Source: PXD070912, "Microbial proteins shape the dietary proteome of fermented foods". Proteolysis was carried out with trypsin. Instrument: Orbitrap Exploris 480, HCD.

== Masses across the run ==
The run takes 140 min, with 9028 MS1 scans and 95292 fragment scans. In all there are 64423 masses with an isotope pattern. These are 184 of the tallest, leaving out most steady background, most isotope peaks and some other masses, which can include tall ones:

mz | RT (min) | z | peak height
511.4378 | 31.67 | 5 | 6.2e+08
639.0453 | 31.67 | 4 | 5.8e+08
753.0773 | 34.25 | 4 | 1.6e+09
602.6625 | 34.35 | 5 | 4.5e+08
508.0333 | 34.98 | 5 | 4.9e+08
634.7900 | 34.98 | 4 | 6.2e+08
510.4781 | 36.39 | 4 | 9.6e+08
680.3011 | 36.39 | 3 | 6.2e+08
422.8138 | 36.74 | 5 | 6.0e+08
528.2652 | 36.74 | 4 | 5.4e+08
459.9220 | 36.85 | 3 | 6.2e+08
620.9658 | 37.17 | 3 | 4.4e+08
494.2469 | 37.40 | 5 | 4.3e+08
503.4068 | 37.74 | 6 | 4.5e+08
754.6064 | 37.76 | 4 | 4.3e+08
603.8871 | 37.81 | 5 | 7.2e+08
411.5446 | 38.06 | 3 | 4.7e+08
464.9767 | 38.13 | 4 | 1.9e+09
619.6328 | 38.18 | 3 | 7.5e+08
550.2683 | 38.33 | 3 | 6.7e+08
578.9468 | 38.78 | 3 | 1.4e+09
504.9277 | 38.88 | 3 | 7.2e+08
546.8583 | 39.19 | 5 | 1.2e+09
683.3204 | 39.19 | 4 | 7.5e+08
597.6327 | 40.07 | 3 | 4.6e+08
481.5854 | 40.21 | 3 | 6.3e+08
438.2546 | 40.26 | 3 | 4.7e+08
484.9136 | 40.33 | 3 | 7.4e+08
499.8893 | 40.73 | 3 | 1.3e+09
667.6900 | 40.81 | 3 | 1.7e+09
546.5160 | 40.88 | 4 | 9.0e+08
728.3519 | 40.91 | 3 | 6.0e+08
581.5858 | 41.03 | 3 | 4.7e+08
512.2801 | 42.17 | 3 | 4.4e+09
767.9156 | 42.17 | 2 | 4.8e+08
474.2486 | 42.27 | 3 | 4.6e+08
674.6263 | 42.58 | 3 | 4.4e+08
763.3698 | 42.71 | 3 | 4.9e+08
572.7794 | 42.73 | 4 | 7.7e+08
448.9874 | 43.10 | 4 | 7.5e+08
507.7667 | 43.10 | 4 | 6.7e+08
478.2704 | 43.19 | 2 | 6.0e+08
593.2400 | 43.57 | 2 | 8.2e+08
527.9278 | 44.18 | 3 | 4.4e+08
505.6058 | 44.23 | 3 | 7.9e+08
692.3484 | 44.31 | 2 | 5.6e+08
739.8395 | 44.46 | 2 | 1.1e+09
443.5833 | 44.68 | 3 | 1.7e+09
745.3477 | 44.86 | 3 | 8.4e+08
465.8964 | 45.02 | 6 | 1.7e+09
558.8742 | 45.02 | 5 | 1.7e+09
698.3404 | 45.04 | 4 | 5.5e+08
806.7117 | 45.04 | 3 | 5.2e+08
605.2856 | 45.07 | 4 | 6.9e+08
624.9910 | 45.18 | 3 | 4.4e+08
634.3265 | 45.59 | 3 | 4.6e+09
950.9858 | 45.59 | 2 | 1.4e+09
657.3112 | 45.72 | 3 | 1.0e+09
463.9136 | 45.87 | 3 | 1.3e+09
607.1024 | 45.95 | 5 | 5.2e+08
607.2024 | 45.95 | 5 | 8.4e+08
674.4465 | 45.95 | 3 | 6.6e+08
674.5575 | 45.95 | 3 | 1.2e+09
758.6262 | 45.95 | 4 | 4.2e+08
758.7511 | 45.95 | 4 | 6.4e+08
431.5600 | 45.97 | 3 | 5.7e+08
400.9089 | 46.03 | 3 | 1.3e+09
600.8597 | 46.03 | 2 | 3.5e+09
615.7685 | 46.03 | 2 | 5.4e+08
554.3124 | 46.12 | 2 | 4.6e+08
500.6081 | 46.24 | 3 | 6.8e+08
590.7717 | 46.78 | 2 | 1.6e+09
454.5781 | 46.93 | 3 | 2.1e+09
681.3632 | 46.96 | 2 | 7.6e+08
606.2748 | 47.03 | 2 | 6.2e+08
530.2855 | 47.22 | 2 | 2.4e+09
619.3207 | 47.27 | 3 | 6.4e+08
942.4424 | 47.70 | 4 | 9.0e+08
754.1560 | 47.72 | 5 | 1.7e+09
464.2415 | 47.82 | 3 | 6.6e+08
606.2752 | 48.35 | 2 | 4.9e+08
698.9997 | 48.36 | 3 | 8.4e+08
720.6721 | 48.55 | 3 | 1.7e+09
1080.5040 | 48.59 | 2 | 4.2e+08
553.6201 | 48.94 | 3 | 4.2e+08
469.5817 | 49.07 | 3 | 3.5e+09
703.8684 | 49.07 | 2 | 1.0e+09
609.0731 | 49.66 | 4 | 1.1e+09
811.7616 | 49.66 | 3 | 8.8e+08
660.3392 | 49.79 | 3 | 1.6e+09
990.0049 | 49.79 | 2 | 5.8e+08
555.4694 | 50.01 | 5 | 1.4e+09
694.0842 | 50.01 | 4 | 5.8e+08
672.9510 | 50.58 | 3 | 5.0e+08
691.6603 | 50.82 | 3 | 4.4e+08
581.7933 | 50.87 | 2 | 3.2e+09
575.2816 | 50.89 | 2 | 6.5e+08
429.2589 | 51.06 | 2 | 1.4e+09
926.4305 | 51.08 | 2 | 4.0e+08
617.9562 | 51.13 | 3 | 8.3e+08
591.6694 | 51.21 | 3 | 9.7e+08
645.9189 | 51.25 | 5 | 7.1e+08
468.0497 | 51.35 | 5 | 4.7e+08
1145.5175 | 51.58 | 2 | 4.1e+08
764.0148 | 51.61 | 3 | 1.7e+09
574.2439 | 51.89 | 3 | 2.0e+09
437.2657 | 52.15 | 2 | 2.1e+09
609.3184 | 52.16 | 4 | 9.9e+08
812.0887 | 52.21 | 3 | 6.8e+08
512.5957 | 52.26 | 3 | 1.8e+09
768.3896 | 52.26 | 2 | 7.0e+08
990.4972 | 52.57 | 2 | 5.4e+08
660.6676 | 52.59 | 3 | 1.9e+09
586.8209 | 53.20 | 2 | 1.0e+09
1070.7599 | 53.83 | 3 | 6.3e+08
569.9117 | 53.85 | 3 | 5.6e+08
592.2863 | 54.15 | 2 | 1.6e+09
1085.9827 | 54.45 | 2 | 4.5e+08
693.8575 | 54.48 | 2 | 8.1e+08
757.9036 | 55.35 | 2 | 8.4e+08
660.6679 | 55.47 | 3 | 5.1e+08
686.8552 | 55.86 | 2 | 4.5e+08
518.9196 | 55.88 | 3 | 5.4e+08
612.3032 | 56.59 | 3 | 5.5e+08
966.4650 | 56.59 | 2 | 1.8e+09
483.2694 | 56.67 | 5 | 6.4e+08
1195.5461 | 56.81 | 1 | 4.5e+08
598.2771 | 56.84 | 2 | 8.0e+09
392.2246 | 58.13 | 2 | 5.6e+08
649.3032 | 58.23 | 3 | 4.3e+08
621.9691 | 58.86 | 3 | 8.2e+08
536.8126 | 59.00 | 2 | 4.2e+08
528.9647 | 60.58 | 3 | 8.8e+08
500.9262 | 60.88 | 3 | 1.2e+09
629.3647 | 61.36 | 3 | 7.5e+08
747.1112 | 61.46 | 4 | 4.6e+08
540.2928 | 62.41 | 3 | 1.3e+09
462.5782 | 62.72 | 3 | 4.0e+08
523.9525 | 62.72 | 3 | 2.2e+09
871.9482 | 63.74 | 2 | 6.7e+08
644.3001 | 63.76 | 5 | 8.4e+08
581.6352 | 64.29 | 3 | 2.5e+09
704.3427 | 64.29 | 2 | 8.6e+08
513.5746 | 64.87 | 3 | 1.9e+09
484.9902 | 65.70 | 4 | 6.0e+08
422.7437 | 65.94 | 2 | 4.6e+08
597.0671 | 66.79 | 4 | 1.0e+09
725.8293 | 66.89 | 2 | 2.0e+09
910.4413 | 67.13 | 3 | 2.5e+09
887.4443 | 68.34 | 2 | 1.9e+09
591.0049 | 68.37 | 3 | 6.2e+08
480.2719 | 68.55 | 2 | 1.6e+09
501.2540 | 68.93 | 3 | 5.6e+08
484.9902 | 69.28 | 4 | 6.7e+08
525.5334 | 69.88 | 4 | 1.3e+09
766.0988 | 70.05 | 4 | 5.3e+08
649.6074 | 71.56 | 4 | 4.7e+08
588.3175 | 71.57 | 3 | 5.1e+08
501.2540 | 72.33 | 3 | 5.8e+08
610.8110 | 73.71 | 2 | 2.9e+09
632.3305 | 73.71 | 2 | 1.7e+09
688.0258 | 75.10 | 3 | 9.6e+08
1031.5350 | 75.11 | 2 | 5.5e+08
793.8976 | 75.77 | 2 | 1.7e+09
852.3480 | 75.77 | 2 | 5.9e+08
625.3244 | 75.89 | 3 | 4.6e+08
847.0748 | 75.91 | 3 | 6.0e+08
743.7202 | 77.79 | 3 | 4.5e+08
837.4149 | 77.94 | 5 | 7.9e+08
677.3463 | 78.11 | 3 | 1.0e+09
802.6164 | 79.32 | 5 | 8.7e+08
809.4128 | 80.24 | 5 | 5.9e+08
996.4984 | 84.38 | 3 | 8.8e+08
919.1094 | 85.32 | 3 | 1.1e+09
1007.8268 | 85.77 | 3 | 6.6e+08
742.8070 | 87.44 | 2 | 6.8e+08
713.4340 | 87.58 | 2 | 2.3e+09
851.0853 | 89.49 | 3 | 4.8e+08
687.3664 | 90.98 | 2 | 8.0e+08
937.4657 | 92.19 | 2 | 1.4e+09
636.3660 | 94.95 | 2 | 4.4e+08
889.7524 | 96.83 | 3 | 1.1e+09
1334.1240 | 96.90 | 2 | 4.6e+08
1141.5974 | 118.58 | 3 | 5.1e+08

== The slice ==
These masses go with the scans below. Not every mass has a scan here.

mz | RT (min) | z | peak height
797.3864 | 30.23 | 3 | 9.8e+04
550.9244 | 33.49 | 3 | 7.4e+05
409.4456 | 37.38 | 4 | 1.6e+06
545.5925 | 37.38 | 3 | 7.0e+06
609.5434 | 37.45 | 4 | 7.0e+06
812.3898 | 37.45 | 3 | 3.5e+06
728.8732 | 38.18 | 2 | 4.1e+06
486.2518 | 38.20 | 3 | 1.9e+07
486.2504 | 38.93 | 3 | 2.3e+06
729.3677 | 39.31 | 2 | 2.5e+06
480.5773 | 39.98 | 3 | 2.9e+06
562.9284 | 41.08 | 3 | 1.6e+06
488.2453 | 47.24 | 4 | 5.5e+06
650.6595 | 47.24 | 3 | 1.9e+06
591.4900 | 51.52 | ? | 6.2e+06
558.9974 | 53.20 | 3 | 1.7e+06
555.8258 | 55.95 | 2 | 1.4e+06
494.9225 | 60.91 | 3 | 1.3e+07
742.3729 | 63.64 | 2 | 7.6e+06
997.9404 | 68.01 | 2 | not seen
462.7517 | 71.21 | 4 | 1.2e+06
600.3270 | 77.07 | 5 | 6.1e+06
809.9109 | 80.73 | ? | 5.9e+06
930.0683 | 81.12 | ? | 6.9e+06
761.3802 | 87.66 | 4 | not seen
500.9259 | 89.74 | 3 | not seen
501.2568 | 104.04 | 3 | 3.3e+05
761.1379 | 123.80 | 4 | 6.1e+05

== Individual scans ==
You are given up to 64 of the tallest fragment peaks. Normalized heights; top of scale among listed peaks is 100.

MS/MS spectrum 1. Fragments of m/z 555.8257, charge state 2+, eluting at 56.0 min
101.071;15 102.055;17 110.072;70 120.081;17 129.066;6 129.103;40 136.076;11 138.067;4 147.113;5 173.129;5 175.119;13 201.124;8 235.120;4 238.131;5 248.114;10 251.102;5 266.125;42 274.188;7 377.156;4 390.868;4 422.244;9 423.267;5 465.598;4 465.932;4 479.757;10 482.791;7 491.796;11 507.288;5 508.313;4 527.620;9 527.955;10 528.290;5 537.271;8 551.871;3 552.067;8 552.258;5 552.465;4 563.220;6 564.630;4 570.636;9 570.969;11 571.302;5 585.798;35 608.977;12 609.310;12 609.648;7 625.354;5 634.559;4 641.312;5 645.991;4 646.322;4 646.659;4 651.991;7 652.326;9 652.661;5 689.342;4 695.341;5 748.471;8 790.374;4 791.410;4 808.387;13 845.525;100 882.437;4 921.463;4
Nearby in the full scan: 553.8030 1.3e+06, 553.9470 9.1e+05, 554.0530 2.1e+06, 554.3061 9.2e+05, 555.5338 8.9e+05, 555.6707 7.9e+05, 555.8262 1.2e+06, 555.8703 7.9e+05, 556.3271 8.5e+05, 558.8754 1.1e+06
Marked peaks: y_1+ +R at 175.119, y_2+ +V at 274.188, y_6+ at 748.471, y_7+ +P at 845.525, y_7++ at 423.267, y_8++ +H at 491.796, b_2+ +AG at 129.066, b_3+ +H at 266.125, y_8-H2O++ at 482.791, b_3-H2O+ at 248.114, a_2+ at 101.071, a_3+ at 238.131, internal HP at 235.120, immonium H at 110.072, immonium F at 120.081
Leading candidate: AGHPTFLLVR
Estimated probability: 98%

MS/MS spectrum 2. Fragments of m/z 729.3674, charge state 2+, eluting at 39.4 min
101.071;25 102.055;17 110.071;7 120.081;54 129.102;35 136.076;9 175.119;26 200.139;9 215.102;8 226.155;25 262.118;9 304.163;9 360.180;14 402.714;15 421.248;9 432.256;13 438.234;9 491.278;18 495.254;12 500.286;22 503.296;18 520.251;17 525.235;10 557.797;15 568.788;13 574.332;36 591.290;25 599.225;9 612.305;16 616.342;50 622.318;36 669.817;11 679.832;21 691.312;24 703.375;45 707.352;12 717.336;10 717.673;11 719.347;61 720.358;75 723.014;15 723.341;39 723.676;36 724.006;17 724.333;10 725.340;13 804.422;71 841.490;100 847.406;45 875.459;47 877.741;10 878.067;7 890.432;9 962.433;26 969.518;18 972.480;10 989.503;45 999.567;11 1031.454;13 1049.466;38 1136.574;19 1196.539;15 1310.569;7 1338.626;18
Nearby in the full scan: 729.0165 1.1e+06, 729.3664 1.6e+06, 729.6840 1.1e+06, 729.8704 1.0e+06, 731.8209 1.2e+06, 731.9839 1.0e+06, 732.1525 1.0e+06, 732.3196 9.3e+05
Marked peaks: y_1+ +R at 175.119, y_4+ +SLG at 432.256, y_6+ +PS at 616.342, y_8+ +PK at 841.490, y_8++ at 421.248, y_10+ +GT at 999.567, y_10++ at 500.286, y_11++ +N(deam) at 557.797, y_12++ +E at 622.318, y_13++ +D at 679.832, b_2+ +VD at 215.102, y_10-H2O++ at 491.278, b_6-H2O+ at 599.225, parent-H2O++ at 720.358, immonium E at 102.055
Leading candidate: VDEN(deam)GTPKPSSLGR
Estimated probability: 99%

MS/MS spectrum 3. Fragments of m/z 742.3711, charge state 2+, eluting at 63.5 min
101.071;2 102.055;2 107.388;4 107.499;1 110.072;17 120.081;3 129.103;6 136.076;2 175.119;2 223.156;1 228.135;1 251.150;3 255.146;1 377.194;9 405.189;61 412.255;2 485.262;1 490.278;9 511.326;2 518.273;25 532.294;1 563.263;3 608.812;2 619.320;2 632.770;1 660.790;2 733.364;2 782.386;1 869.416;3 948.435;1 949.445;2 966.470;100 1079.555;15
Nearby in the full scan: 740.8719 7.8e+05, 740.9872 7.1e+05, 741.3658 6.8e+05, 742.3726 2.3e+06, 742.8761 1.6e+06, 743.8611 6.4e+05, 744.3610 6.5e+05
Marked peaks: y_1+ +R at 175.119, y_4+ +PYP at 532.294, y_5+ +S at 619.320, y_6+ +Y at 782.386, y_7+ +S at 869.416, y_8+ +P at 966.470, y_9+ +L at 1079.555, y_10++ +H at 608.812, b_4+ at 405.189, b_5+ +L at 518.273, y_2-NH3+ at 255.146, y_8-NH3+ at 949.445, a_4+ at 377.194, a_5+ at 490.278, parent-H2O++ at 733.364, internal LH-CO at 223.156, internal LH at 251.150, immonium H at 110.072, immonium Y at 136.076
Leading candidate: N(-nh3)GLHLPSYSPYPR
Estimated probability: 70%

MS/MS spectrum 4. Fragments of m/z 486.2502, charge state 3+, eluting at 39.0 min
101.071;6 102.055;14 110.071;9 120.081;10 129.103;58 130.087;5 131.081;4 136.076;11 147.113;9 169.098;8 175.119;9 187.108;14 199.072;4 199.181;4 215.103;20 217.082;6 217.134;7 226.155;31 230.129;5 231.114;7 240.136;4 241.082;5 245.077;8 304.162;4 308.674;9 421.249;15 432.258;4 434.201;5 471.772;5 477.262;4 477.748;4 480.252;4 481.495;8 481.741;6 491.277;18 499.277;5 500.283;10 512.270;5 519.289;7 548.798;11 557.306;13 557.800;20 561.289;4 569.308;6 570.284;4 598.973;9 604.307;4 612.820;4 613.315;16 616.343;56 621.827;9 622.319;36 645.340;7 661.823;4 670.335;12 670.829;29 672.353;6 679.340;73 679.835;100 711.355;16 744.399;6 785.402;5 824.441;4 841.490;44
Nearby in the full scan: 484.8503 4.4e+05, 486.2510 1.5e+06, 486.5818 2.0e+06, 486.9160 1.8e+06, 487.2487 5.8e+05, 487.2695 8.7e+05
Compared with scan 2, this peptide measures about 0.99 Da lighter. Shared peaks include scan 2's b_2+, y_1+, y_4+, y_6+, y_8+, y_8++ and y_10++. Moved by the same mass, divided by the ion's charge: scan 2's y_11++ to 557.306, y_12++ to 621.827, y_13++ to 679.340.
Marked peaks: y_1+ +R at 175.119, y_4+ +SLG at 432.258, y_5+ +S at 519.289, y_6+ +P at 616.343, y_6++ at 308.674, y_8+ +PK at 841.490, y_8++ at 421.249, y_9++ +T at 471.772, y_10++ +G at 500.283, y_11++ +N at 557.306, y_12++ +E at 621.827, y_13++ +D at 679.340, b_2+ +VD at 215.103, y_10-H2O++ at 491.277, y_12-H2O++ at 612.820, y_13-H2O++ at 670.335, y_13-NH3++ at 670.829, b_12-H2O++ at 604.307, a_2+ at 187.108, parent-H2O+++ at 480.252, internal DE-CO at 217.082, internal PK at 226.155, internal DE at 245.077, immonium E at 102.055, y_13++ isotope at 679.835
Leading candidate: VDENGTPKPSSLGR
Estimated probability: 99%

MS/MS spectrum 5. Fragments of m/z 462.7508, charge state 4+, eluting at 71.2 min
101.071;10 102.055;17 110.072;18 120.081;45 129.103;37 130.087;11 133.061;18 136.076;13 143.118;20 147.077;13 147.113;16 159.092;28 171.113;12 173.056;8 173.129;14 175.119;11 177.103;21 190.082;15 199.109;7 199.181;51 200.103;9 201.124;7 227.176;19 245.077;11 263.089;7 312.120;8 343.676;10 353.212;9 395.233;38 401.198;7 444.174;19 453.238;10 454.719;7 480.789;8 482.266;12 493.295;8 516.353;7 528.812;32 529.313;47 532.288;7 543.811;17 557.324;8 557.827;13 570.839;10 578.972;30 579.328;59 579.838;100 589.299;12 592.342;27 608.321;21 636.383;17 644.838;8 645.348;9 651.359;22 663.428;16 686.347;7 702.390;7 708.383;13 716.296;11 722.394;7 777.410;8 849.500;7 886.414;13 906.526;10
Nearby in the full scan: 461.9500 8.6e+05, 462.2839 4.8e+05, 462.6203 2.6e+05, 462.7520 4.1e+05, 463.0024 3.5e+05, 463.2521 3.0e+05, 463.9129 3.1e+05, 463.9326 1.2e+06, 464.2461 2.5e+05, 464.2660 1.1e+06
Marked peaks: y_1+ +K at 147.113, y_4+ +KIQ at 516.353, y_6+ +WF at 849.500, y_7+ +G at 906.526, y_12++ at 722.394, y_15+++ +SGF at 578.972, b_2+ +LS at 201.124, y_1-H2O+ at 129.103, y_1-NH3+ at 130.087, y_11-NH3++ at 645.348, a_2+ at 173.129, immonium Q at 101.071, immonium E at 102.055, immonium H at 110.072, immonium F at 120.081, immonium W at 159.092
Leading candidate: LSGFHGTELGWFKIQK
Estimated probability: 99%

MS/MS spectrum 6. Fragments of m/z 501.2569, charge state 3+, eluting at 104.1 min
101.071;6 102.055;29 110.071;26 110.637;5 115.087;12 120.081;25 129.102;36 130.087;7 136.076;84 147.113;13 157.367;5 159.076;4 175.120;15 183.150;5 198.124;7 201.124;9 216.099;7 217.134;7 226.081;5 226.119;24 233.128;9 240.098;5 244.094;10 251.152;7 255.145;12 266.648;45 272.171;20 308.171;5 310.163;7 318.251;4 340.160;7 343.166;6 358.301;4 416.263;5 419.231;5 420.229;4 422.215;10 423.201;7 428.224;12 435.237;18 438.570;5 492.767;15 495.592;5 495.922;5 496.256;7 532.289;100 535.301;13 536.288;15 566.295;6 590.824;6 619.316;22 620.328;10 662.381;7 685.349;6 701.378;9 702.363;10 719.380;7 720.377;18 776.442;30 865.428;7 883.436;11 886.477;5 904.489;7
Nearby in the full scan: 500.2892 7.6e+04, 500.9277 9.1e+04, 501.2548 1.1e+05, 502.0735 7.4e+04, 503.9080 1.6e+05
Marked peaks: y_1+ +R at 175.120, y_2+ +P at 272.171, y_3+ +Y at 435.237, y_4+ +P at 532.289, y_4++ at 266.648, y_5+ +S at 619.316, y_5++ at 310.163, b_4+ at 423.201, b_5+ +L at 536.288, b_7+ +PS at 720.377, b_8+ +Y at 883.436, y_2-NH3+ at 255.145, y_12-NH3++ at 685.349, b_6-H2O++ at 308.171, b_7-H2O+ at 702.363, b_8-H2O+ at 865.428, internal LH at 251.152, immonium H at 110.071, immonium Y at 136.076
Leading candidate: N(deam)GLHLPSYSPYPR
Estimated probability: 95%

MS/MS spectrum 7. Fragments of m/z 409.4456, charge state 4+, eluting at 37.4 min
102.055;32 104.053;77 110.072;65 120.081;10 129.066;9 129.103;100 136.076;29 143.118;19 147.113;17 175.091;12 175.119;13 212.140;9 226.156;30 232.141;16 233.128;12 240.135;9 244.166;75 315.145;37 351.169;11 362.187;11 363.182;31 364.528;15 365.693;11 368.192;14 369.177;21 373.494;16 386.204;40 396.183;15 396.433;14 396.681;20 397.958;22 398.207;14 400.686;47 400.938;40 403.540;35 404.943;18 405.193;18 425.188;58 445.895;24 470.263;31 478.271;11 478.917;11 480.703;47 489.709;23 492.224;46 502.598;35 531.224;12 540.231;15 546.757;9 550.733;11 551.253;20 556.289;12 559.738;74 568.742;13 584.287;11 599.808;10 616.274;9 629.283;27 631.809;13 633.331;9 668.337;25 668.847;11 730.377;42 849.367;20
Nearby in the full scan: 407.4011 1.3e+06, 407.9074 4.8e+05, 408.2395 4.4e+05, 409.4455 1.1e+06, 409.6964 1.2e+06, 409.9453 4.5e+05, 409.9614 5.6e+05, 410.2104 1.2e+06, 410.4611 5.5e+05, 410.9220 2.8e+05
Marked peaks: y_1+ +R at 175.119, y_2+ +G at 232.141, y_3+ +M at 363.182, y_4+ +E at 492.224, y_5+ +H at 629.283, y_5++ at 315.145, y_6++ +Y at 396.681, y_7+ +G at 849.367, y_7++ at 425.188, y_8++ +E at 489.709, y_9++ +T at 540.231, y_10++ +G at 568.742, b_3+ +KEQ at 386.204, y_8-H2O++ at 480.703, y_9-H2O++ at 531.224, y_10-H2O++ at 559.738, b_2-H2O+ at 240.135, b_3-H2O+ at 368.192, b_3-NH3+ at 369.177, parent-H2O++++ at 404.943, parent-NH3++++ at 405.193, immonium E at 102.055, immonium M at 104.053, immonium H at 110.072, immonium Y at 136.076
Leading candidate: KEQLGTEGYHEMGR
Estimated probability: 99%

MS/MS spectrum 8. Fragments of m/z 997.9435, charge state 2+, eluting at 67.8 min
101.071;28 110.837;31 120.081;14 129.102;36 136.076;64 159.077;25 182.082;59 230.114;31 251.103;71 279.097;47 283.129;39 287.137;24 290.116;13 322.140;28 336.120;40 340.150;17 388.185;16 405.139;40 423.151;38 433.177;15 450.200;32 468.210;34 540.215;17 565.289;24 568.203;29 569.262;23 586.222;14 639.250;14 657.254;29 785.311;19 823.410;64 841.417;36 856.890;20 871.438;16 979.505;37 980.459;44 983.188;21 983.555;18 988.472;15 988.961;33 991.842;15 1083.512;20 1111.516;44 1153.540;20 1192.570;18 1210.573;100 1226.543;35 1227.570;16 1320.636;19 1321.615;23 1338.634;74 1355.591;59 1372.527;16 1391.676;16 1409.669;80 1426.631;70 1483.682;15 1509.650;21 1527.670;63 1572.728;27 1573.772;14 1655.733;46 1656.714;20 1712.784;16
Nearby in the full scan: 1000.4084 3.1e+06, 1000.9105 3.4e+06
Marked peaks: y_1+ +Y at 182.082, y_2+ +T at 283.129, y_3+ +G at 340.150, y_4+ +Q at 468.210, y_5+ +T at 569.262, y_10+ at 1153.540, y_11+ +G at 1210.573, y_12+ +Q at 1338.634, y_13+ +A at 1409.669, y_14+ +Y at 1572.728, b_2+ +DY at 279.097, b_3+ +G at 336.120, b_4+ +S at 423.151, b_5+ +Y at 586.222, b_6+ +A at 657.254, b_7+ +Q at 785.311, b_10+ +GRI at 1111.516, b_11+ +N(deam) at 1226.543, b_12+ +E at 1355.591, b_13+ +A at 1426.631, b_14+ +T at 1527.670, b_15+ +Q at 1655.733, b_16++ +G at 856.890, y_3-H2O+ at 322.140, y_4-H2O+ at 450.200, y_11-H2O+ at 1192.570, y_12-H2O+ at 1320.636, y_12-NH3+ at 1321.615, y_13-H2O+ at 1391.676, b_4-H2O+ at 405.139, b_5-H2O+ at 568.203, b_6-H2O+ at 639.250, b_14-H2O+ at 1509.650, a_2+ at 251.103, internal GT at 159.077, internal TQ at 230.114, internal TQG at 287.137, internal TQGT at 388.185, immonium Q at 101.071, immonium Y at 136.076
Leading candidate: DYGSYAQGRIN(deam)EATQGTY
Estimated probability: 99%

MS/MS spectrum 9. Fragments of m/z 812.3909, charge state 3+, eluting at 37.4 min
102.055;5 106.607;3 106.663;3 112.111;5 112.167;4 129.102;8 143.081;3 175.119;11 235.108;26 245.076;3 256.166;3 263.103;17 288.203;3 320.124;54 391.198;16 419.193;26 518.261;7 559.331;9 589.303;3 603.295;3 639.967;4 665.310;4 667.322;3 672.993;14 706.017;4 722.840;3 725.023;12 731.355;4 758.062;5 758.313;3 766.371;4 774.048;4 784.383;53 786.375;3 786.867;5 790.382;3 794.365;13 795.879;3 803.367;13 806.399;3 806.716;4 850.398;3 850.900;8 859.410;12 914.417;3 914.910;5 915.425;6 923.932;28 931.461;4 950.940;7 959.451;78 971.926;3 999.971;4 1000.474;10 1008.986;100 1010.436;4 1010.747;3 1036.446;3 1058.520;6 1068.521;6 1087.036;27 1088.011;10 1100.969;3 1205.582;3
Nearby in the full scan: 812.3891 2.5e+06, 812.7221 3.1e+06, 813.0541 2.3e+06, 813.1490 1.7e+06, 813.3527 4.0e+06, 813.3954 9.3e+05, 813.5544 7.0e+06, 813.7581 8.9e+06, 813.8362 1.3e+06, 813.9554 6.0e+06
Marked peaks: y_1+ +R at 175.119, y_4+ +QQK at 559.331, y_7+ +QED at 931.461, y_8+ +H at 1068.521, y_9+ +H at 1205.582, y_9++ at 603.295, y_10++ +Q at 667.322, y_11++ +Q at 731.355, y_13++ +QQ at 859.410, y_14++ +E at 923.932, y_15++ +A at 959.451, y_16++ +V at 1008.986, y_17++ +V at 1058.520, y_17+++ at 706.017, y_18++ +G at 1087.036, y_18+++ at 725.023, y_19+++ +F at 774.048, b_2+ +DF at 263.103, b_3+ +G at 320.124, b_4+ +V at 419.193, b_5+ +V at 518.261, b_6+ +A at 589.303, y_6-NH3+ at 786.375, y_11-NH3++ at 722.840, y_12-NH3++ at 786.867, y_13-H2O++ at 850.398, y_13-NH3++ at 850.900, y_14-NH3++ at 915.425, y_15-NH3++ at 950.940, y_16-H2O++ at 999.971, y_16-NH3++ at 1000.474, a_2+ at 235.108, a_4+ at 391.198, parent-NH3+++ at 806.716, internal ED at 245.076, internal GVV at 256.166, immonium E at 102.055
Leading candidate: DFGVVAEQQQQHHQEDQQKR
Estimated probability: 99%

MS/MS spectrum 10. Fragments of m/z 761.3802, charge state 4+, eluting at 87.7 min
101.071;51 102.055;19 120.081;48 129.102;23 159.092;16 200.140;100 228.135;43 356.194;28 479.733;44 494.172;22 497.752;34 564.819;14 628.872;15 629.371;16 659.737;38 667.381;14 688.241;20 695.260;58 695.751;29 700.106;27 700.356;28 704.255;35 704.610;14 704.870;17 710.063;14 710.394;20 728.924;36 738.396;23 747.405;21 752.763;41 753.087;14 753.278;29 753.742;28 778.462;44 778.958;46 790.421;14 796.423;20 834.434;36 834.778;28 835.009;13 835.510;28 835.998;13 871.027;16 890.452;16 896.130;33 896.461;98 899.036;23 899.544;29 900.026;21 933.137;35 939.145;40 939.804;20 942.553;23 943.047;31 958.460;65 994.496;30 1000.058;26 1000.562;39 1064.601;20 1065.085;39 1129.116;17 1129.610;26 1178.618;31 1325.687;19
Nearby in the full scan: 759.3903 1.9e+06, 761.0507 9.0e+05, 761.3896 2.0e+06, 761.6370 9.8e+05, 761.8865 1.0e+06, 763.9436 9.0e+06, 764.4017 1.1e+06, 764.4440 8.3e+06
Marked peaks: y_11++ at 564.819, y_12++ +K at 628.872, y_14++ +TV at 728.924, y_15++ +V at 778.462, y_16++ +I at 835.009, y_18++ +GA at 899.036, y_19++ +S at 942.553, y_20++ +D at 1000.058, y_21++ +E at 1064.601, y_21+++ at 710.063, y_22++ +E at 1129.116, y_22+++ at 753.087, y_24+++ +N(deam)E at 834.434, y_26+++ +GE at 896.461, y_27+++ +Q at 939.145, y_27++++ at 704.610, b_2+ +NL at 228.135, b_3+ +Q at 356.194, a_2+ at 200.140, immonium Q at 101.071, immonium E at 102.055, y_12++ isotope at 629.371, y_21+++ isotope at 710.394, y_15++ isotope at 778.958, y_18++ isotope at 899.544, y_19++ isotope at 943.047, y_20++ isotope at 1000.562, y_22++ isotope at 1129.610
Leading candidate: NLQGEN(deam)EEEDSGAIVTVKGGLRVTAPAMR
Estimated probability: 40%
Not ruled out: NLQGENEEEDSGAIVTVKGGLRVTAPAMR at M+1 (prob. 15%)

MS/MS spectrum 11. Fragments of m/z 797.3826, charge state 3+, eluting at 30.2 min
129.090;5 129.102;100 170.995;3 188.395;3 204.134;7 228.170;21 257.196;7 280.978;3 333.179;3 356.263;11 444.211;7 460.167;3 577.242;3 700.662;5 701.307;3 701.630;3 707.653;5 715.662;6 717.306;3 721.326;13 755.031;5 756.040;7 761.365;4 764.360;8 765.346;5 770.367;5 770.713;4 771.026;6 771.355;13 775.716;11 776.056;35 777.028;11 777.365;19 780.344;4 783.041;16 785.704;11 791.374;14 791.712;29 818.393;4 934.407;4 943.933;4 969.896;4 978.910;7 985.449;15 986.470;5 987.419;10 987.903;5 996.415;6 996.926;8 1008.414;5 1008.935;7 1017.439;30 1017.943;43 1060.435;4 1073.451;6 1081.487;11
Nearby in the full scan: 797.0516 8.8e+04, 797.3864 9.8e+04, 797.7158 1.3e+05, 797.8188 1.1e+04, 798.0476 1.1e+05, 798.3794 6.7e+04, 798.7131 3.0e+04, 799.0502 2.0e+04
Marked peaks: none made
Leading candidate: unidentified

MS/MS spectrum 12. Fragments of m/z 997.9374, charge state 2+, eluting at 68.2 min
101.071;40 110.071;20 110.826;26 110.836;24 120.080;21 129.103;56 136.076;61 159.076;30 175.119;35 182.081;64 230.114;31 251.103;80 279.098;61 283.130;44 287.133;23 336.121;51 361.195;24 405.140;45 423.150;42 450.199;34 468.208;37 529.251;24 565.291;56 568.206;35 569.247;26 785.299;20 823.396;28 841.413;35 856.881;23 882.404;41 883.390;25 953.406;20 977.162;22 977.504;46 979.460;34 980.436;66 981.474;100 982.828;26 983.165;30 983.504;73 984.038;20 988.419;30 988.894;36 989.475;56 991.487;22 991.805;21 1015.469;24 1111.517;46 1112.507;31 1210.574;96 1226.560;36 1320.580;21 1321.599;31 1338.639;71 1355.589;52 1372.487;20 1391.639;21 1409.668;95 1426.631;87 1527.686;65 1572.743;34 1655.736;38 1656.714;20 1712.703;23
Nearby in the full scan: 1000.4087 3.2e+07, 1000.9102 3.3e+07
Same precursor as scan 8 and at about the same time. Shared peaks include scan 8's b_16++, y_1+, y_2+, y_4+, y_11+, y_12+, y_13+ and y_14+.
Marked peaks: y_1+ +Y at 182.081, y_2+ +T at 283.130, y_4+ +QG at 468.208, y_5+ +T at 569.247, y_11+ at 1210.574, y_12+ +Q at 1338.639, y_13+ +A at 1409.668, y_14+ +Y at 1572.743, b_2+ +DY at 279.098, b_3+ +G at 336.121, b_4+ +S at 423.150, b_7+ +YAQ at 785.299, b_10+ +GRI at 1111.517, b_11+ +N(deam) at 1226.560, b_12+ +E at 1355.589, b_13+ +A at 1426.631, b_14+ +T at 1527.686, b_15+ +Q at 1655.736, b_16++ +G at 856.881, y_4-H2O+ at 450.199, y_12-NH3+ at 1321.599, y_13-H2O+ at 1391.639, b_4-H2O+ at 405.140, b_5-H2O+ at 568.206, b_9-H2O+ at 980.436, a_2+ at 251.103, internal GT at 159.076, internal TQ at 230.114, immonium Q at 101.071, immonium Y at 136.076
Leading candidate: DYGSYAQGRIN(deam)EATQGTY
Estimated probability: 90%

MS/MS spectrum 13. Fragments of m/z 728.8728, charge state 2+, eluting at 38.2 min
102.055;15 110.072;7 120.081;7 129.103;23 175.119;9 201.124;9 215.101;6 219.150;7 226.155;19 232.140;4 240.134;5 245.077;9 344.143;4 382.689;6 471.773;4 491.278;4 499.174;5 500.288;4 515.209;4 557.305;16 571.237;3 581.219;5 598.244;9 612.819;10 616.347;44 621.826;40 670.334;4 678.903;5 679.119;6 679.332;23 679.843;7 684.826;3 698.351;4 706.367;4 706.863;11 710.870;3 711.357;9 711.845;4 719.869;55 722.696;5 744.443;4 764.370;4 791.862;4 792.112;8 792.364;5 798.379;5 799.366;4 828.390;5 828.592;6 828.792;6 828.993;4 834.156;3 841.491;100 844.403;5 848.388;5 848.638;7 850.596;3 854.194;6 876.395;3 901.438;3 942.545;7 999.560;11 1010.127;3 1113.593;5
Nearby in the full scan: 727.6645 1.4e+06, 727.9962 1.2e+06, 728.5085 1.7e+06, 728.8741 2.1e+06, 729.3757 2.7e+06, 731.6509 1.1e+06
Same neutral mass as scan 4, at another charge. The peaks in common include scan 4's y_1+, y_6+, y_8+, y_9++, y_10++, y_11++, y_12++ and y_13++.
Marked peaks: y_1+ +R at 175.119, y_2+ +G at 232.140, y_6+ at 616.347, y_7+ +K at 744.443, y_8+ +P at 841.491, y_9+ +T at 942.545, y_9++ at 471.773, y_10+ +G at 999.560, y_10++ at 500.288, y_11+ +N at 1113.593, y_11++ at 557.305, y_12++ +E at 621.826, y_13++ +D at 679.332, b_2+ +VD at 215.101, b_3+ +E at 344.143, b_5+ +NG at 515.209, y_10-H2O++ at 491.278, y_12-H2O++ at 612.819, y_13-H2O++ at 670.334, b_6-H2O+ at 598.244, parent-H2O++ at 719.869, internal SL at 201.124, internal PK at 226.155, internal DE at 245.077, immonium E at 102.055
Leading candidate: VDENGTPKPSSLGR
Estimated probability: 99%

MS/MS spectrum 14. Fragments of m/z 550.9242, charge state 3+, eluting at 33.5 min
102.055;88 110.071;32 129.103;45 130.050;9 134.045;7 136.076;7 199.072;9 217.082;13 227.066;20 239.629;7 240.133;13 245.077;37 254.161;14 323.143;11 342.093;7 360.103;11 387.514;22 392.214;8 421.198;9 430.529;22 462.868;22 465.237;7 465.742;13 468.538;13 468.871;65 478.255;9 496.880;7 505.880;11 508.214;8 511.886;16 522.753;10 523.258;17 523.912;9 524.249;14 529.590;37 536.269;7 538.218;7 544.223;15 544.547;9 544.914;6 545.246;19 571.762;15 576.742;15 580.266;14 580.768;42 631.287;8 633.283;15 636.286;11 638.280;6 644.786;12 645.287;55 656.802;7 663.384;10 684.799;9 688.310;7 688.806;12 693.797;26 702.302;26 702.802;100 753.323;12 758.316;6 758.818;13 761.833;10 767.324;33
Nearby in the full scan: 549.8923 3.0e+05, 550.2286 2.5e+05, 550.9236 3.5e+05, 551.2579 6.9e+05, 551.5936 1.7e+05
Compared with scan 7, the neutral mass is about 16.00 Da heavier. Moved by the same mass, divided by the ion's charge: scan 7's y_4+ to 508.214, y_5++ to 323.143, y_10++ to 576.742.
Marked peaks: y_4+ at 508.214, y_5++ +H at 323.143, y_10++ at 576.742, y_11++ +L at 633.283, y_13++ +EQ at 761.833, y_12-H2O++ at 688.310, y_12-NH3++ at 688.806, y_13-NH3++ at 753.323, b_2-H2O+ at 240.133, parent-CH4SO+++ at 529.590, parent-H2O+++ at 544.914, parent-NH3+++ at 545.246, immonium E at 102.055, immonium H at 110.071, immonium Y at 136.076
Leading candidate: KEQLGTEGYHEM(ox)GR
Estimated probability: 90%

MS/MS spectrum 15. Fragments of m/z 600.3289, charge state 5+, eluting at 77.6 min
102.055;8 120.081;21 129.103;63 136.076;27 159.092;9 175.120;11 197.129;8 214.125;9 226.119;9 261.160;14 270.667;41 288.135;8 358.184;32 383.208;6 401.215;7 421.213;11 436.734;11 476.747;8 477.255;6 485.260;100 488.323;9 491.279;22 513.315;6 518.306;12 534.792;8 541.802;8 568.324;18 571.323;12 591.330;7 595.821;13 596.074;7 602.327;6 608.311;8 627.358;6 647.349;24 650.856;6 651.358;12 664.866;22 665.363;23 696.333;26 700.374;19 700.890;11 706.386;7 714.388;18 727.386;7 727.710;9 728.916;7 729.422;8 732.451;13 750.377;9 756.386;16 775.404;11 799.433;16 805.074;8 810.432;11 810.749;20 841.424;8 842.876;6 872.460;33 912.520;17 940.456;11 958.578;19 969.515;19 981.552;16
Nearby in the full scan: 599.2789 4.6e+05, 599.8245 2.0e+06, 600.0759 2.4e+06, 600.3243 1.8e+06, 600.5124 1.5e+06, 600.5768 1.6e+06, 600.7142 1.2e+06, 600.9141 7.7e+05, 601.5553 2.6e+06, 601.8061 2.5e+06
Marked peaks: none made
Leading candidate: unassigned
Seems to contain ions of: SRNPIYSNNFGKFFEITPEKNPQLR (5+, m/z 600.11): y_1+ at 175.120, b_3+ at 358.184, y_4+ at 513.315, b_5+ at 568.324, y_5+ at 627.358, y_8+ at 981.552

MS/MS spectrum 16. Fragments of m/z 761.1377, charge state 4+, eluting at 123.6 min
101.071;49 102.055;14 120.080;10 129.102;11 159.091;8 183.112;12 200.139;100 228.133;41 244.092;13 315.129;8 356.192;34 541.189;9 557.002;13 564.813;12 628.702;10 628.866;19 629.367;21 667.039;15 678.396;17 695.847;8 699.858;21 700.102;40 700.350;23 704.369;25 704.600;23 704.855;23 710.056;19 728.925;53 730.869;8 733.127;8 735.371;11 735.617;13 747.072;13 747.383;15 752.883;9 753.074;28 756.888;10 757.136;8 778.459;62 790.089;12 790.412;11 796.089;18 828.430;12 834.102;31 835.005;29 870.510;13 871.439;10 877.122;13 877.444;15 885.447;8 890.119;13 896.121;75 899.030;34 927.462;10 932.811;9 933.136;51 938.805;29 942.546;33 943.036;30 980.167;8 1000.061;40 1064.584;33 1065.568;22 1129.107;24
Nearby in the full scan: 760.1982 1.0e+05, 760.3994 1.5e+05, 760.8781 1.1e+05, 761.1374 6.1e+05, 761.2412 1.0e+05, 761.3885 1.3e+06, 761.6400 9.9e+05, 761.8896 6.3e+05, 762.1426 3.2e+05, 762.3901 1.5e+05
Marked peaks: y_11++ at 564.813, y_12++ +K at 628.866, y_13++ +V at 678.396, y_14++ +T at 728.925, y_15++ +V at 778.459, y_16++ +I at 835.005, y_16+++ at 557.002, y_17++ +A at 870.510, y_18++ +G at 899.030, y_19++ +S at 942.546, y_19+++ at 628.702, y_20++ +D at 1000.061, y_20+++ at 667.039, y_21++ +E at 1064.584, y_21+++ at 710.056, y_22++ +E at 1129.107, y_22+++ at 753.074, y_23+++ +E at 796.089, y_24+++ +N at 834.102, y_25+++ +E at 877.122, y_26+++ +G at 896.121, y_27+++ +Q at 938.805, b_2+ +NL at 228.133, b_3+ +Q at 356.192, a_2+ at 200.139, parent-NH3++++ at 756.888, internal EN at 244.092, internal QGE at 315.129, immonium Q at 101.071, immonium E at 102.055, y_12++ isotope at 629.367, parent-NH3++++ isotope at 757.136
Leading candidate: NLQGENEEEDSGAIVTVKGGLRVTAPAMR
Estimated probability: 99%

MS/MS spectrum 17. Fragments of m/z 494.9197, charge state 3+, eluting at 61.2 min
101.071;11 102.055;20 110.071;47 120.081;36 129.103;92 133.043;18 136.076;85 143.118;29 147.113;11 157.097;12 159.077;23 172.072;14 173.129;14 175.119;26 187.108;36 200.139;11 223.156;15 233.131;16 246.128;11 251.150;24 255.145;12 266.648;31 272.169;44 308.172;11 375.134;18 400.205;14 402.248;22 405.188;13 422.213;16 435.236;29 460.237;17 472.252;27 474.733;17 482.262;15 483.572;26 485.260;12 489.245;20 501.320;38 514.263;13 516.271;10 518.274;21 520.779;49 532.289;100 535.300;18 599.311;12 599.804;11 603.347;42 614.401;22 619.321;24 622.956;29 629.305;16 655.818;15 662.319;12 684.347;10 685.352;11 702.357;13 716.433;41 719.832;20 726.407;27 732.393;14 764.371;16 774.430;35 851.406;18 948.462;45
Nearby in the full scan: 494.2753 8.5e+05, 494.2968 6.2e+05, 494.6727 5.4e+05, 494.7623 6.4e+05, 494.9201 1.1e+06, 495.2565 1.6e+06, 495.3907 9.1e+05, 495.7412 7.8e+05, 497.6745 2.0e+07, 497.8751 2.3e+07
Compared with scan 6, the neutral mass is about 19.01 Da lighter. Recurring here: scan 6's y_1+, y_2+, y_3+, y_4+, y_4++ and y_5+.
Marked peaks: y_1+ +R at 175.119, y_2+ +P at 272.169, y_3+ +Y at 435.236, y_4+ +P at 532.289, y_4++ at 266.648, y_5+ +S at 619.321, y_7+ +S(-h2o)Y at 851.406, y_8+ +P at 948.462, y_8++ at 474.733, y_10++ +HL at 599.804, y_10+++ at 400.205, b_2+ +NG at 172.072, b_4+ +LH at 422.213, b_5+ +L at 535.300, y_2-NH3+ at 255.145, y_6-H2O+ at 764.371, b_4-NH3+ at 405.188, b_5-NH3+ at 518.274, b_7-NH3+ at 684.347, parent-NH3+++ at 489.245, internal GLH at 308.172, immonium H at 110.071, immonium Y at 136.076
Leading candidate: NGLHLPS(-h2o)YSPYPR
Estimated probability: 70%
Not ruled out: NGLHLPSYS(-h2o)PYPR (prob. 10%)

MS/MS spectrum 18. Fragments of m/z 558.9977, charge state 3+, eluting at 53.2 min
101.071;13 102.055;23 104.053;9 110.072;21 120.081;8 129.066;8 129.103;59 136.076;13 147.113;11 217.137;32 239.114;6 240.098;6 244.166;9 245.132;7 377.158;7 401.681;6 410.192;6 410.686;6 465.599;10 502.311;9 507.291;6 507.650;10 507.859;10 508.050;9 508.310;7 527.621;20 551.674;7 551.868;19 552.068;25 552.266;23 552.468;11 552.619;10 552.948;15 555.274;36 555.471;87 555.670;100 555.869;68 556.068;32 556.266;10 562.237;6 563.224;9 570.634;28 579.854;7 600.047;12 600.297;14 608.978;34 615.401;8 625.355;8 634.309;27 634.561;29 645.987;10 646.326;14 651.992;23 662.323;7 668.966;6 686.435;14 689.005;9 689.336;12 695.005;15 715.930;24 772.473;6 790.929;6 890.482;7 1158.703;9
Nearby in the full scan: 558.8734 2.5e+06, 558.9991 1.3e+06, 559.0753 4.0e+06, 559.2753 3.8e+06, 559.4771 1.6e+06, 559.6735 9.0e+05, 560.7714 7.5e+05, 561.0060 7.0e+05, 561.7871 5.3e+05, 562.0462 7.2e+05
Marked peaks: y_1+ +K at 147.113, y_4+ +AQR at 502.311, y_5+ +L at 615.401, y_6+ +A at 686.435, y_10+ at 1158.703, y_10++ at 579.854, b_8+ at 890.482, y_1-H2O+ at 129.103, immonium Q at 101.071, immonium M at 104.053, immonium Y at 136.076
Leading candidate: M(ox)IAGKPLYVALAQRK
Estimated probability: 85%

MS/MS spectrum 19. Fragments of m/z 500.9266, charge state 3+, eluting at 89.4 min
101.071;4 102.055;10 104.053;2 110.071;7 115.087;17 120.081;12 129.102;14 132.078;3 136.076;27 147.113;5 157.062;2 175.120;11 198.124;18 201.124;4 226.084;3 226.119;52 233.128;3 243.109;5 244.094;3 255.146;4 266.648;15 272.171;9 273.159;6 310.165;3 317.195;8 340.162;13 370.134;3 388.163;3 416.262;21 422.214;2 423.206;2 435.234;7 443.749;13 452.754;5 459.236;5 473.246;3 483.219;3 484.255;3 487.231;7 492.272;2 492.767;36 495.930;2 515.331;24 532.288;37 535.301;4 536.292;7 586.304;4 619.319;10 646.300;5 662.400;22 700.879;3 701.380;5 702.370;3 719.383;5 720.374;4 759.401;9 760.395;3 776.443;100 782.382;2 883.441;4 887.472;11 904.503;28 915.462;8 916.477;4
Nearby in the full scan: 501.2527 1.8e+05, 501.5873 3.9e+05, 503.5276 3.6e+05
Relative to scan 6, the neutral mass is about 0.99 Da lighter. Recurring here: that scan's y_1+, y_2+, y_3+, y_4+, y_4++, y_5+ and y_5++. Moved by the same mass: that scan's b_4+ to 422.214, b_5+ to 535.301, b_7+ to 719.383.
Marked peaks: y_1+ +R at 175.120, y_2+ +P at 272.171, y_3+ +Y at 435.234, y_4+ +P at 532.288, y_4++ at 266.648, y_5+ +S at 619.319, y_5++ at 310.165, y_6+ +Y at 782.382, b_4+ at 422.214, b_5+ +L at 535.301, b_7+ +PS at 719.383, y_2-NH3+ at 255.146, immonium H at 110.071, immonium Y at 136.076
Leading candidate: NGLHLPSYSPYPR
Estimated probability: 99%

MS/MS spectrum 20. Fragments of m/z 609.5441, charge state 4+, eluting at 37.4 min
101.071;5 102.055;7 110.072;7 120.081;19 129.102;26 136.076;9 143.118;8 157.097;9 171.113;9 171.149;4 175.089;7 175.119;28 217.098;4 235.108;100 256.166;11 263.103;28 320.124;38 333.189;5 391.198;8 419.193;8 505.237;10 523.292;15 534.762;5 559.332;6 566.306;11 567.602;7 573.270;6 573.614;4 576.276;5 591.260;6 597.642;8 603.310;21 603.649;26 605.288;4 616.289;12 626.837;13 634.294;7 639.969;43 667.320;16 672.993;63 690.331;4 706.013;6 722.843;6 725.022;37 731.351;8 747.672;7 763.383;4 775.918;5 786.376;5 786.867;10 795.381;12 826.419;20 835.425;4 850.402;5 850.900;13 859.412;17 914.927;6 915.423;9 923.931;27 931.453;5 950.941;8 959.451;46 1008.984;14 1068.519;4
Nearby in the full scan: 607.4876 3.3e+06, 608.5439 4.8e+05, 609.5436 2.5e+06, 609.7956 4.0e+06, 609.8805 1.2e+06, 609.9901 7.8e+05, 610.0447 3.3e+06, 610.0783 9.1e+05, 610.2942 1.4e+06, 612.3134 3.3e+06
Same neutral mass as scan 9, at another charge and at about the same time. Shared peaks include scan 9's y_10++, y_11++, y_13++, y_14++, y_15++, y_16++, y_17+++ and y_18+++.
Marked peaks: y_1+ +R at 175.119, y_4+ +QQK at 559.332, y_7+ +QED at 931.453, y_8+ +H at 1068.519, y_8++ at 534.762, y_10++ +QH at 667.320, y_11++ +Q at 731.351, y_12++ +Q at 795.381, y_13++ +Q at 859.412, y_13+++ at 573.270, y_14++ +E at 923.931, y_14+++ at 616.289, y_15++ +A at 959.451, y_15+++ at 639.969, y_16++ +V at 1008.984, y_16+++ at 672.993, y_17+++ +V at 706.013, y_18+++ +G at 725.022, b_2+ +DF at 263.103, b_3+ +G at 320.124, b_4+ +V at 419.193, y_6-NH3+ at 786.376, y_11-NH3++ at 722.843, y_12-NH3++ at 786.867, y_13-H2O++ at 850.402, y_13-NH3++ at 850.900, y_14-H2O++ at 914.927, y_14-NH3++ at 915.423, y_15-NH3++ at 950.941, a_2+ at 235.108, a_4+ at 391.198, parent-NH3++++ at 605.288, internal GV-CO at 129.102, internal VA-CO at 143.118, internal GV at 157.097, internal VA at 171.113, internal GVV at 256.166, immonium Q at 101.071, immonium E at 102.055, immonium H at 110.072, immonium F at 120.081
Leading candidate: DFGVVAEQQQQHHQEDQQKR
Estimated probability: 99%

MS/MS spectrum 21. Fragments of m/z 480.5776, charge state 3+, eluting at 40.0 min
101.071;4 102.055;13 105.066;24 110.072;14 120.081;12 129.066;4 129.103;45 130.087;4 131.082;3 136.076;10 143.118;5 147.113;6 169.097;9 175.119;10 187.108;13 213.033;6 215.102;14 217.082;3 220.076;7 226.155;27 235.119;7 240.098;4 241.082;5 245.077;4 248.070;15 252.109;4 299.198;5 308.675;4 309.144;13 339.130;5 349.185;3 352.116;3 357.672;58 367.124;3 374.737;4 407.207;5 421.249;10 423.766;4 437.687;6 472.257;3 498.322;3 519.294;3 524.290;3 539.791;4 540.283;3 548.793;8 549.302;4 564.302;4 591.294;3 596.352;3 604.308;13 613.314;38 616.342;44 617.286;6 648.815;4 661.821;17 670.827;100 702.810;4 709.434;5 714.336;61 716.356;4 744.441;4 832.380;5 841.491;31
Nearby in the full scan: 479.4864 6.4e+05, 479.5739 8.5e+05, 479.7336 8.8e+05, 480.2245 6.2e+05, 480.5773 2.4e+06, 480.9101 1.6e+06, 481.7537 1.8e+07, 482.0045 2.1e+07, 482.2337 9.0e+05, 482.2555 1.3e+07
Relative to scan 4, this peptide measures about 17.02 Da lighter. The peaks in common include that scan's b_2+, y_1+, y_5+, y_6+, y_6++, y_8+ and y_8++. Shifted by that mass, divided by the ion's charge: that scan's y_11++ to 548.793, y_12++ to 613.314, y_13++ to 670.827.
Marked peaks: y_1+ +R at 175.119, y_5+ at 519.294, y_6+ +P at 616.342, y_6++ at 308.675, y_7+ +K at 744.441, y_8+ +P at 841.491, y_8++ at 421.249, y_11++ +N(-nh3)GT at 548.793, y_12++ +E at 613.314, y_13++ +D at 670.827, b_2+ +VD at 215.102, y_11-H2O++ at 539.791, y_11-NH3++ at 540.283, y_12-H2O++ at 604.308, y_13-H2O++ at 661.821, a_2+ at 187.108, internal DE-CO at 217.082, internal PK at 226.155, internal DE at 245.077, immonium E at 102.055
Leading candidate: VDEN(-nh3)GTPKPSSLGR
Estimated probability: 70%

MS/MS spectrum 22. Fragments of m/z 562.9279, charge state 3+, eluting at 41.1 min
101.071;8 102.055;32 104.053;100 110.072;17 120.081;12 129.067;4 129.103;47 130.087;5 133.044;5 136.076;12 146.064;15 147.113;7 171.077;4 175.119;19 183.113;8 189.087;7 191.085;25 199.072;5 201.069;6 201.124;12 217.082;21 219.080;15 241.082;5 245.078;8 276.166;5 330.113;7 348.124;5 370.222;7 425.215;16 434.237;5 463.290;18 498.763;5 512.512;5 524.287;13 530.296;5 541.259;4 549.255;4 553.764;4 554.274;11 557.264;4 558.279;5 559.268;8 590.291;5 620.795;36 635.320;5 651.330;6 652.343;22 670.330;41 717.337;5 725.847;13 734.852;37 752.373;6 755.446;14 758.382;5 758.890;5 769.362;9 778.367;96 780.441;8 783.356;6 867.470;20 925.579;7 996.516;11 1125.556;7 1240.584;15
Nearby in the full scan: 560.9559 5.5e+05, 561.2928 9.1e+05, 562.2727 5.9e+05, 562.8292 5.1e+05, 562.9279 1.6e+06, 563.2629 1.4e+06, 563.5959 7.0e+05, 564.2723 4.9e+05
Marked peaks: y_1+ +R at 175.119, y_3+ +SY at 425.215, y_4+ +V at 524.287, y_5+ +Q at 652.343, y_6+ +K at 780.441, y_7+ +S at 867.470, y_7++ at 434.237, y_8+ +E at 996.516, y_8++ at 498.763, y_9+ +E at 1125.556, y_10+ +D at 1240.584, y_10++ at 620.795, y_11++ +V at 670.330, y_12++ +E at 734.852, y_13++ +S at 778.367, b_2+ +MS at 219.080, b_3+ +E at 348.124, y_5-NH3+ at 635.320, y_9-H2O++ at 554.274, y_12-H2O++ at 725.847, y_13-H2O++ at 769.362, b_2-H2O+ at 201.069, b_3-H2O+ at 330.113, a_2+ at 191.085, internal SE-CO at 189.087, internal SE-H2O at 199.072, internal SE at 217.082, internal DE at 245.078, immonium Q at 101.071, immonium E at 102.055, immonium M at 104.053, immonium Y at 136.076
Leading candidate: MSEVDEESKQVSYR
Estimated probability: 99%

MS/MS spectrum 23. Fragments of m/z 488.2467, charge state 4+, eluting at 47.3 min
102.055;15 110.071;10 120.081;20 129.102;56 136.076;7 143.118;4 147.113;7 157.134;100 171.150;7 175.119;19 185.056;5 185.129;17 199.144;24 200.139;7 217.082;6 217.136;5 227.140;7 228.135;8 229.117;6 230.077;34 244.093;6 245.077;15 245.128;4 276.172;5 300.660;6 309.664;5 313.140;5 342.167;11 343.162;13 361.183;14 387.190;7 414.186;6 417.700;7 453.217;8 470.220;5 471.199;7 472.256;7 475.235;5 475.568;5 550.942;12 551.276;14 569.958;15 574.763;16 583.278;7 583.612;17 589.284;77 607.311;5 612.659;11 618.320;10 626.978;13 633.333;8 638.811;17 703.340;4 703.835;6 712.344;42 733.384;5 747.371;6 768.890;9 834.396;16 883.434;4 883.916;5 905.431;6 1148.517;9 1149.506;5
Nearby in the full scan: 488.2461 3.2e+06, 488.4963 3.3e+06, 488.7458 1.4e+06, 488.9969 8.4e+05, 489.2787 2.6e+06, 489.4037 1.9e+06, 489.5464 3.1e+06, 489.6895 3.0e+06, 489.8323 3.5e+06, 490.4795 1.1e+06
Marked peaks: y_1+ +R at 175.119, y_3+ +GE at 361.183, y_5+ +EK at 618.320, y_5++ at 309.664, y_6+ +E at 747.371, y_7+ +S at 834.396, y_7++ at 417.700, y_8+ +A at 905.431, y_8++ at 453.217, y_10+ +NE at 1148.517, y_10++ at 574.763, y_11++ +K at 638.811, y_12++ +F at 712.344, y_12+++ at 475.235, y_13++ +I at 768.890, y_14+++ +N at 550.942, y_15+++ +D at 589.284, y_16+++ +I at 626.978, b_2+ +AI at 185.129, y_4-NH3+ at 472.256, y_5-H2O++ at 300.660, y_12-H2O++ at 703.340, y_12-NH3++ at 703.835, a_2+ at 157.134, internal NI-CO at 200.139, internal SE at 217.082, internal NI at 228.135, internal ID at 229.117, internal DN at 230.077, internal NE at 244.093, internal FK at 276.172, internal IDN at 343.162, internal EEK at 387.190, immonium E at 102.055, immonium F at 120.081, y_12+++ isotope at 475.568, y_14+++ isotope at 551.276
Leading candidate: AIDNIFKNEASEEKGER
Estimated probability: 99%

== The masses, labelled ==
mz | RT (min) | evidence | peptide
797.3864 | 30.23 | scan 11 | unlabelled
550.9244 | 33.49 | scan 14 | KEQLGTEGYHEM(ox)GR
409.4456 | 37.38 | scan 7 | KEQLGTEGYHEMGR
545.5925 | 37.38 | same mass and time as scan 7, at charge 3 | KEQLGTEGYHEMGR
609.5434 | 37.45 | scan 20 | DFGVVAEQQQQHHQEDQQKR
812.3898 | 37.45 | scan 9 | DFGVVAEQQQQHHQEDQQKR
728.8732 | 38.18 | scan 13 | VDENGTPKPSSLGR
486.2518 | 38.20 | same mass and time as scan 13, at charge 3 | VDENGTPKPSSLGR
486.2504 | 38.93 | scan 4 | VDENGTPKPSSLGR
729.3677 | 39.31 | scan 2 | VDEN(deam)GTPKPSSLGR
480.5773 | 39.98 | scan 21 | VDEN(-nh3)GTPKPSSLGR (uncertain)
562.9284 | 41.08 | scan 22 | MSEVDEESKQVSYR
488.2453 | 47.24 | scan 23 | AIDNIFKNEASEEKGER
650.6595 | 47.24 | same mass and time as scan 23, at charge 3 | AIDNIFKNEASEEKGER
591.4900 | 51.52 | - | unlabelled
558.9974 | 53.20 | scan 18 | M(ox)IAGKPLYVALAQRK
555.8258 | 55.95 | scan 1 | AGHPTFLLVR
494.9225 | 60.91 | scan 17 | NGLHLPS(-h2o)YSPYPR (uncertain)
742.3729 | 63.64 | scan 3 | N(-nh3)GLHLPSYSPYPR (uncertain)
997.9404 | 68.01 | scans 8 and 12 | DYGSYAQGRIN(deam)EATQGTY
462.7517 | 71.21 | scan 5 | LSGFHGTELGWFKIQK
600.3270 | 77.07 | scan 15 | unlabelled
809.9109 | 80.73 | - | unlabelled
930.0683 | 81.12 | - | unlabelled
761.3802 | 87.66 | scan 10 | NLQGEN(deam)EEEDSGAIVTVKGGLRVTAPAMR (only a guess)
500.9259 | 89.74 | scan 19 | NGLHLPSYSPYPR
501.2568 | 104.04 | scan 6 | N(deam)GLHLPSYSPYPR
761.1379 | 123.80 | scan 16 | NLQGENEEEDSGAIVTVKGGLRVTAPAMR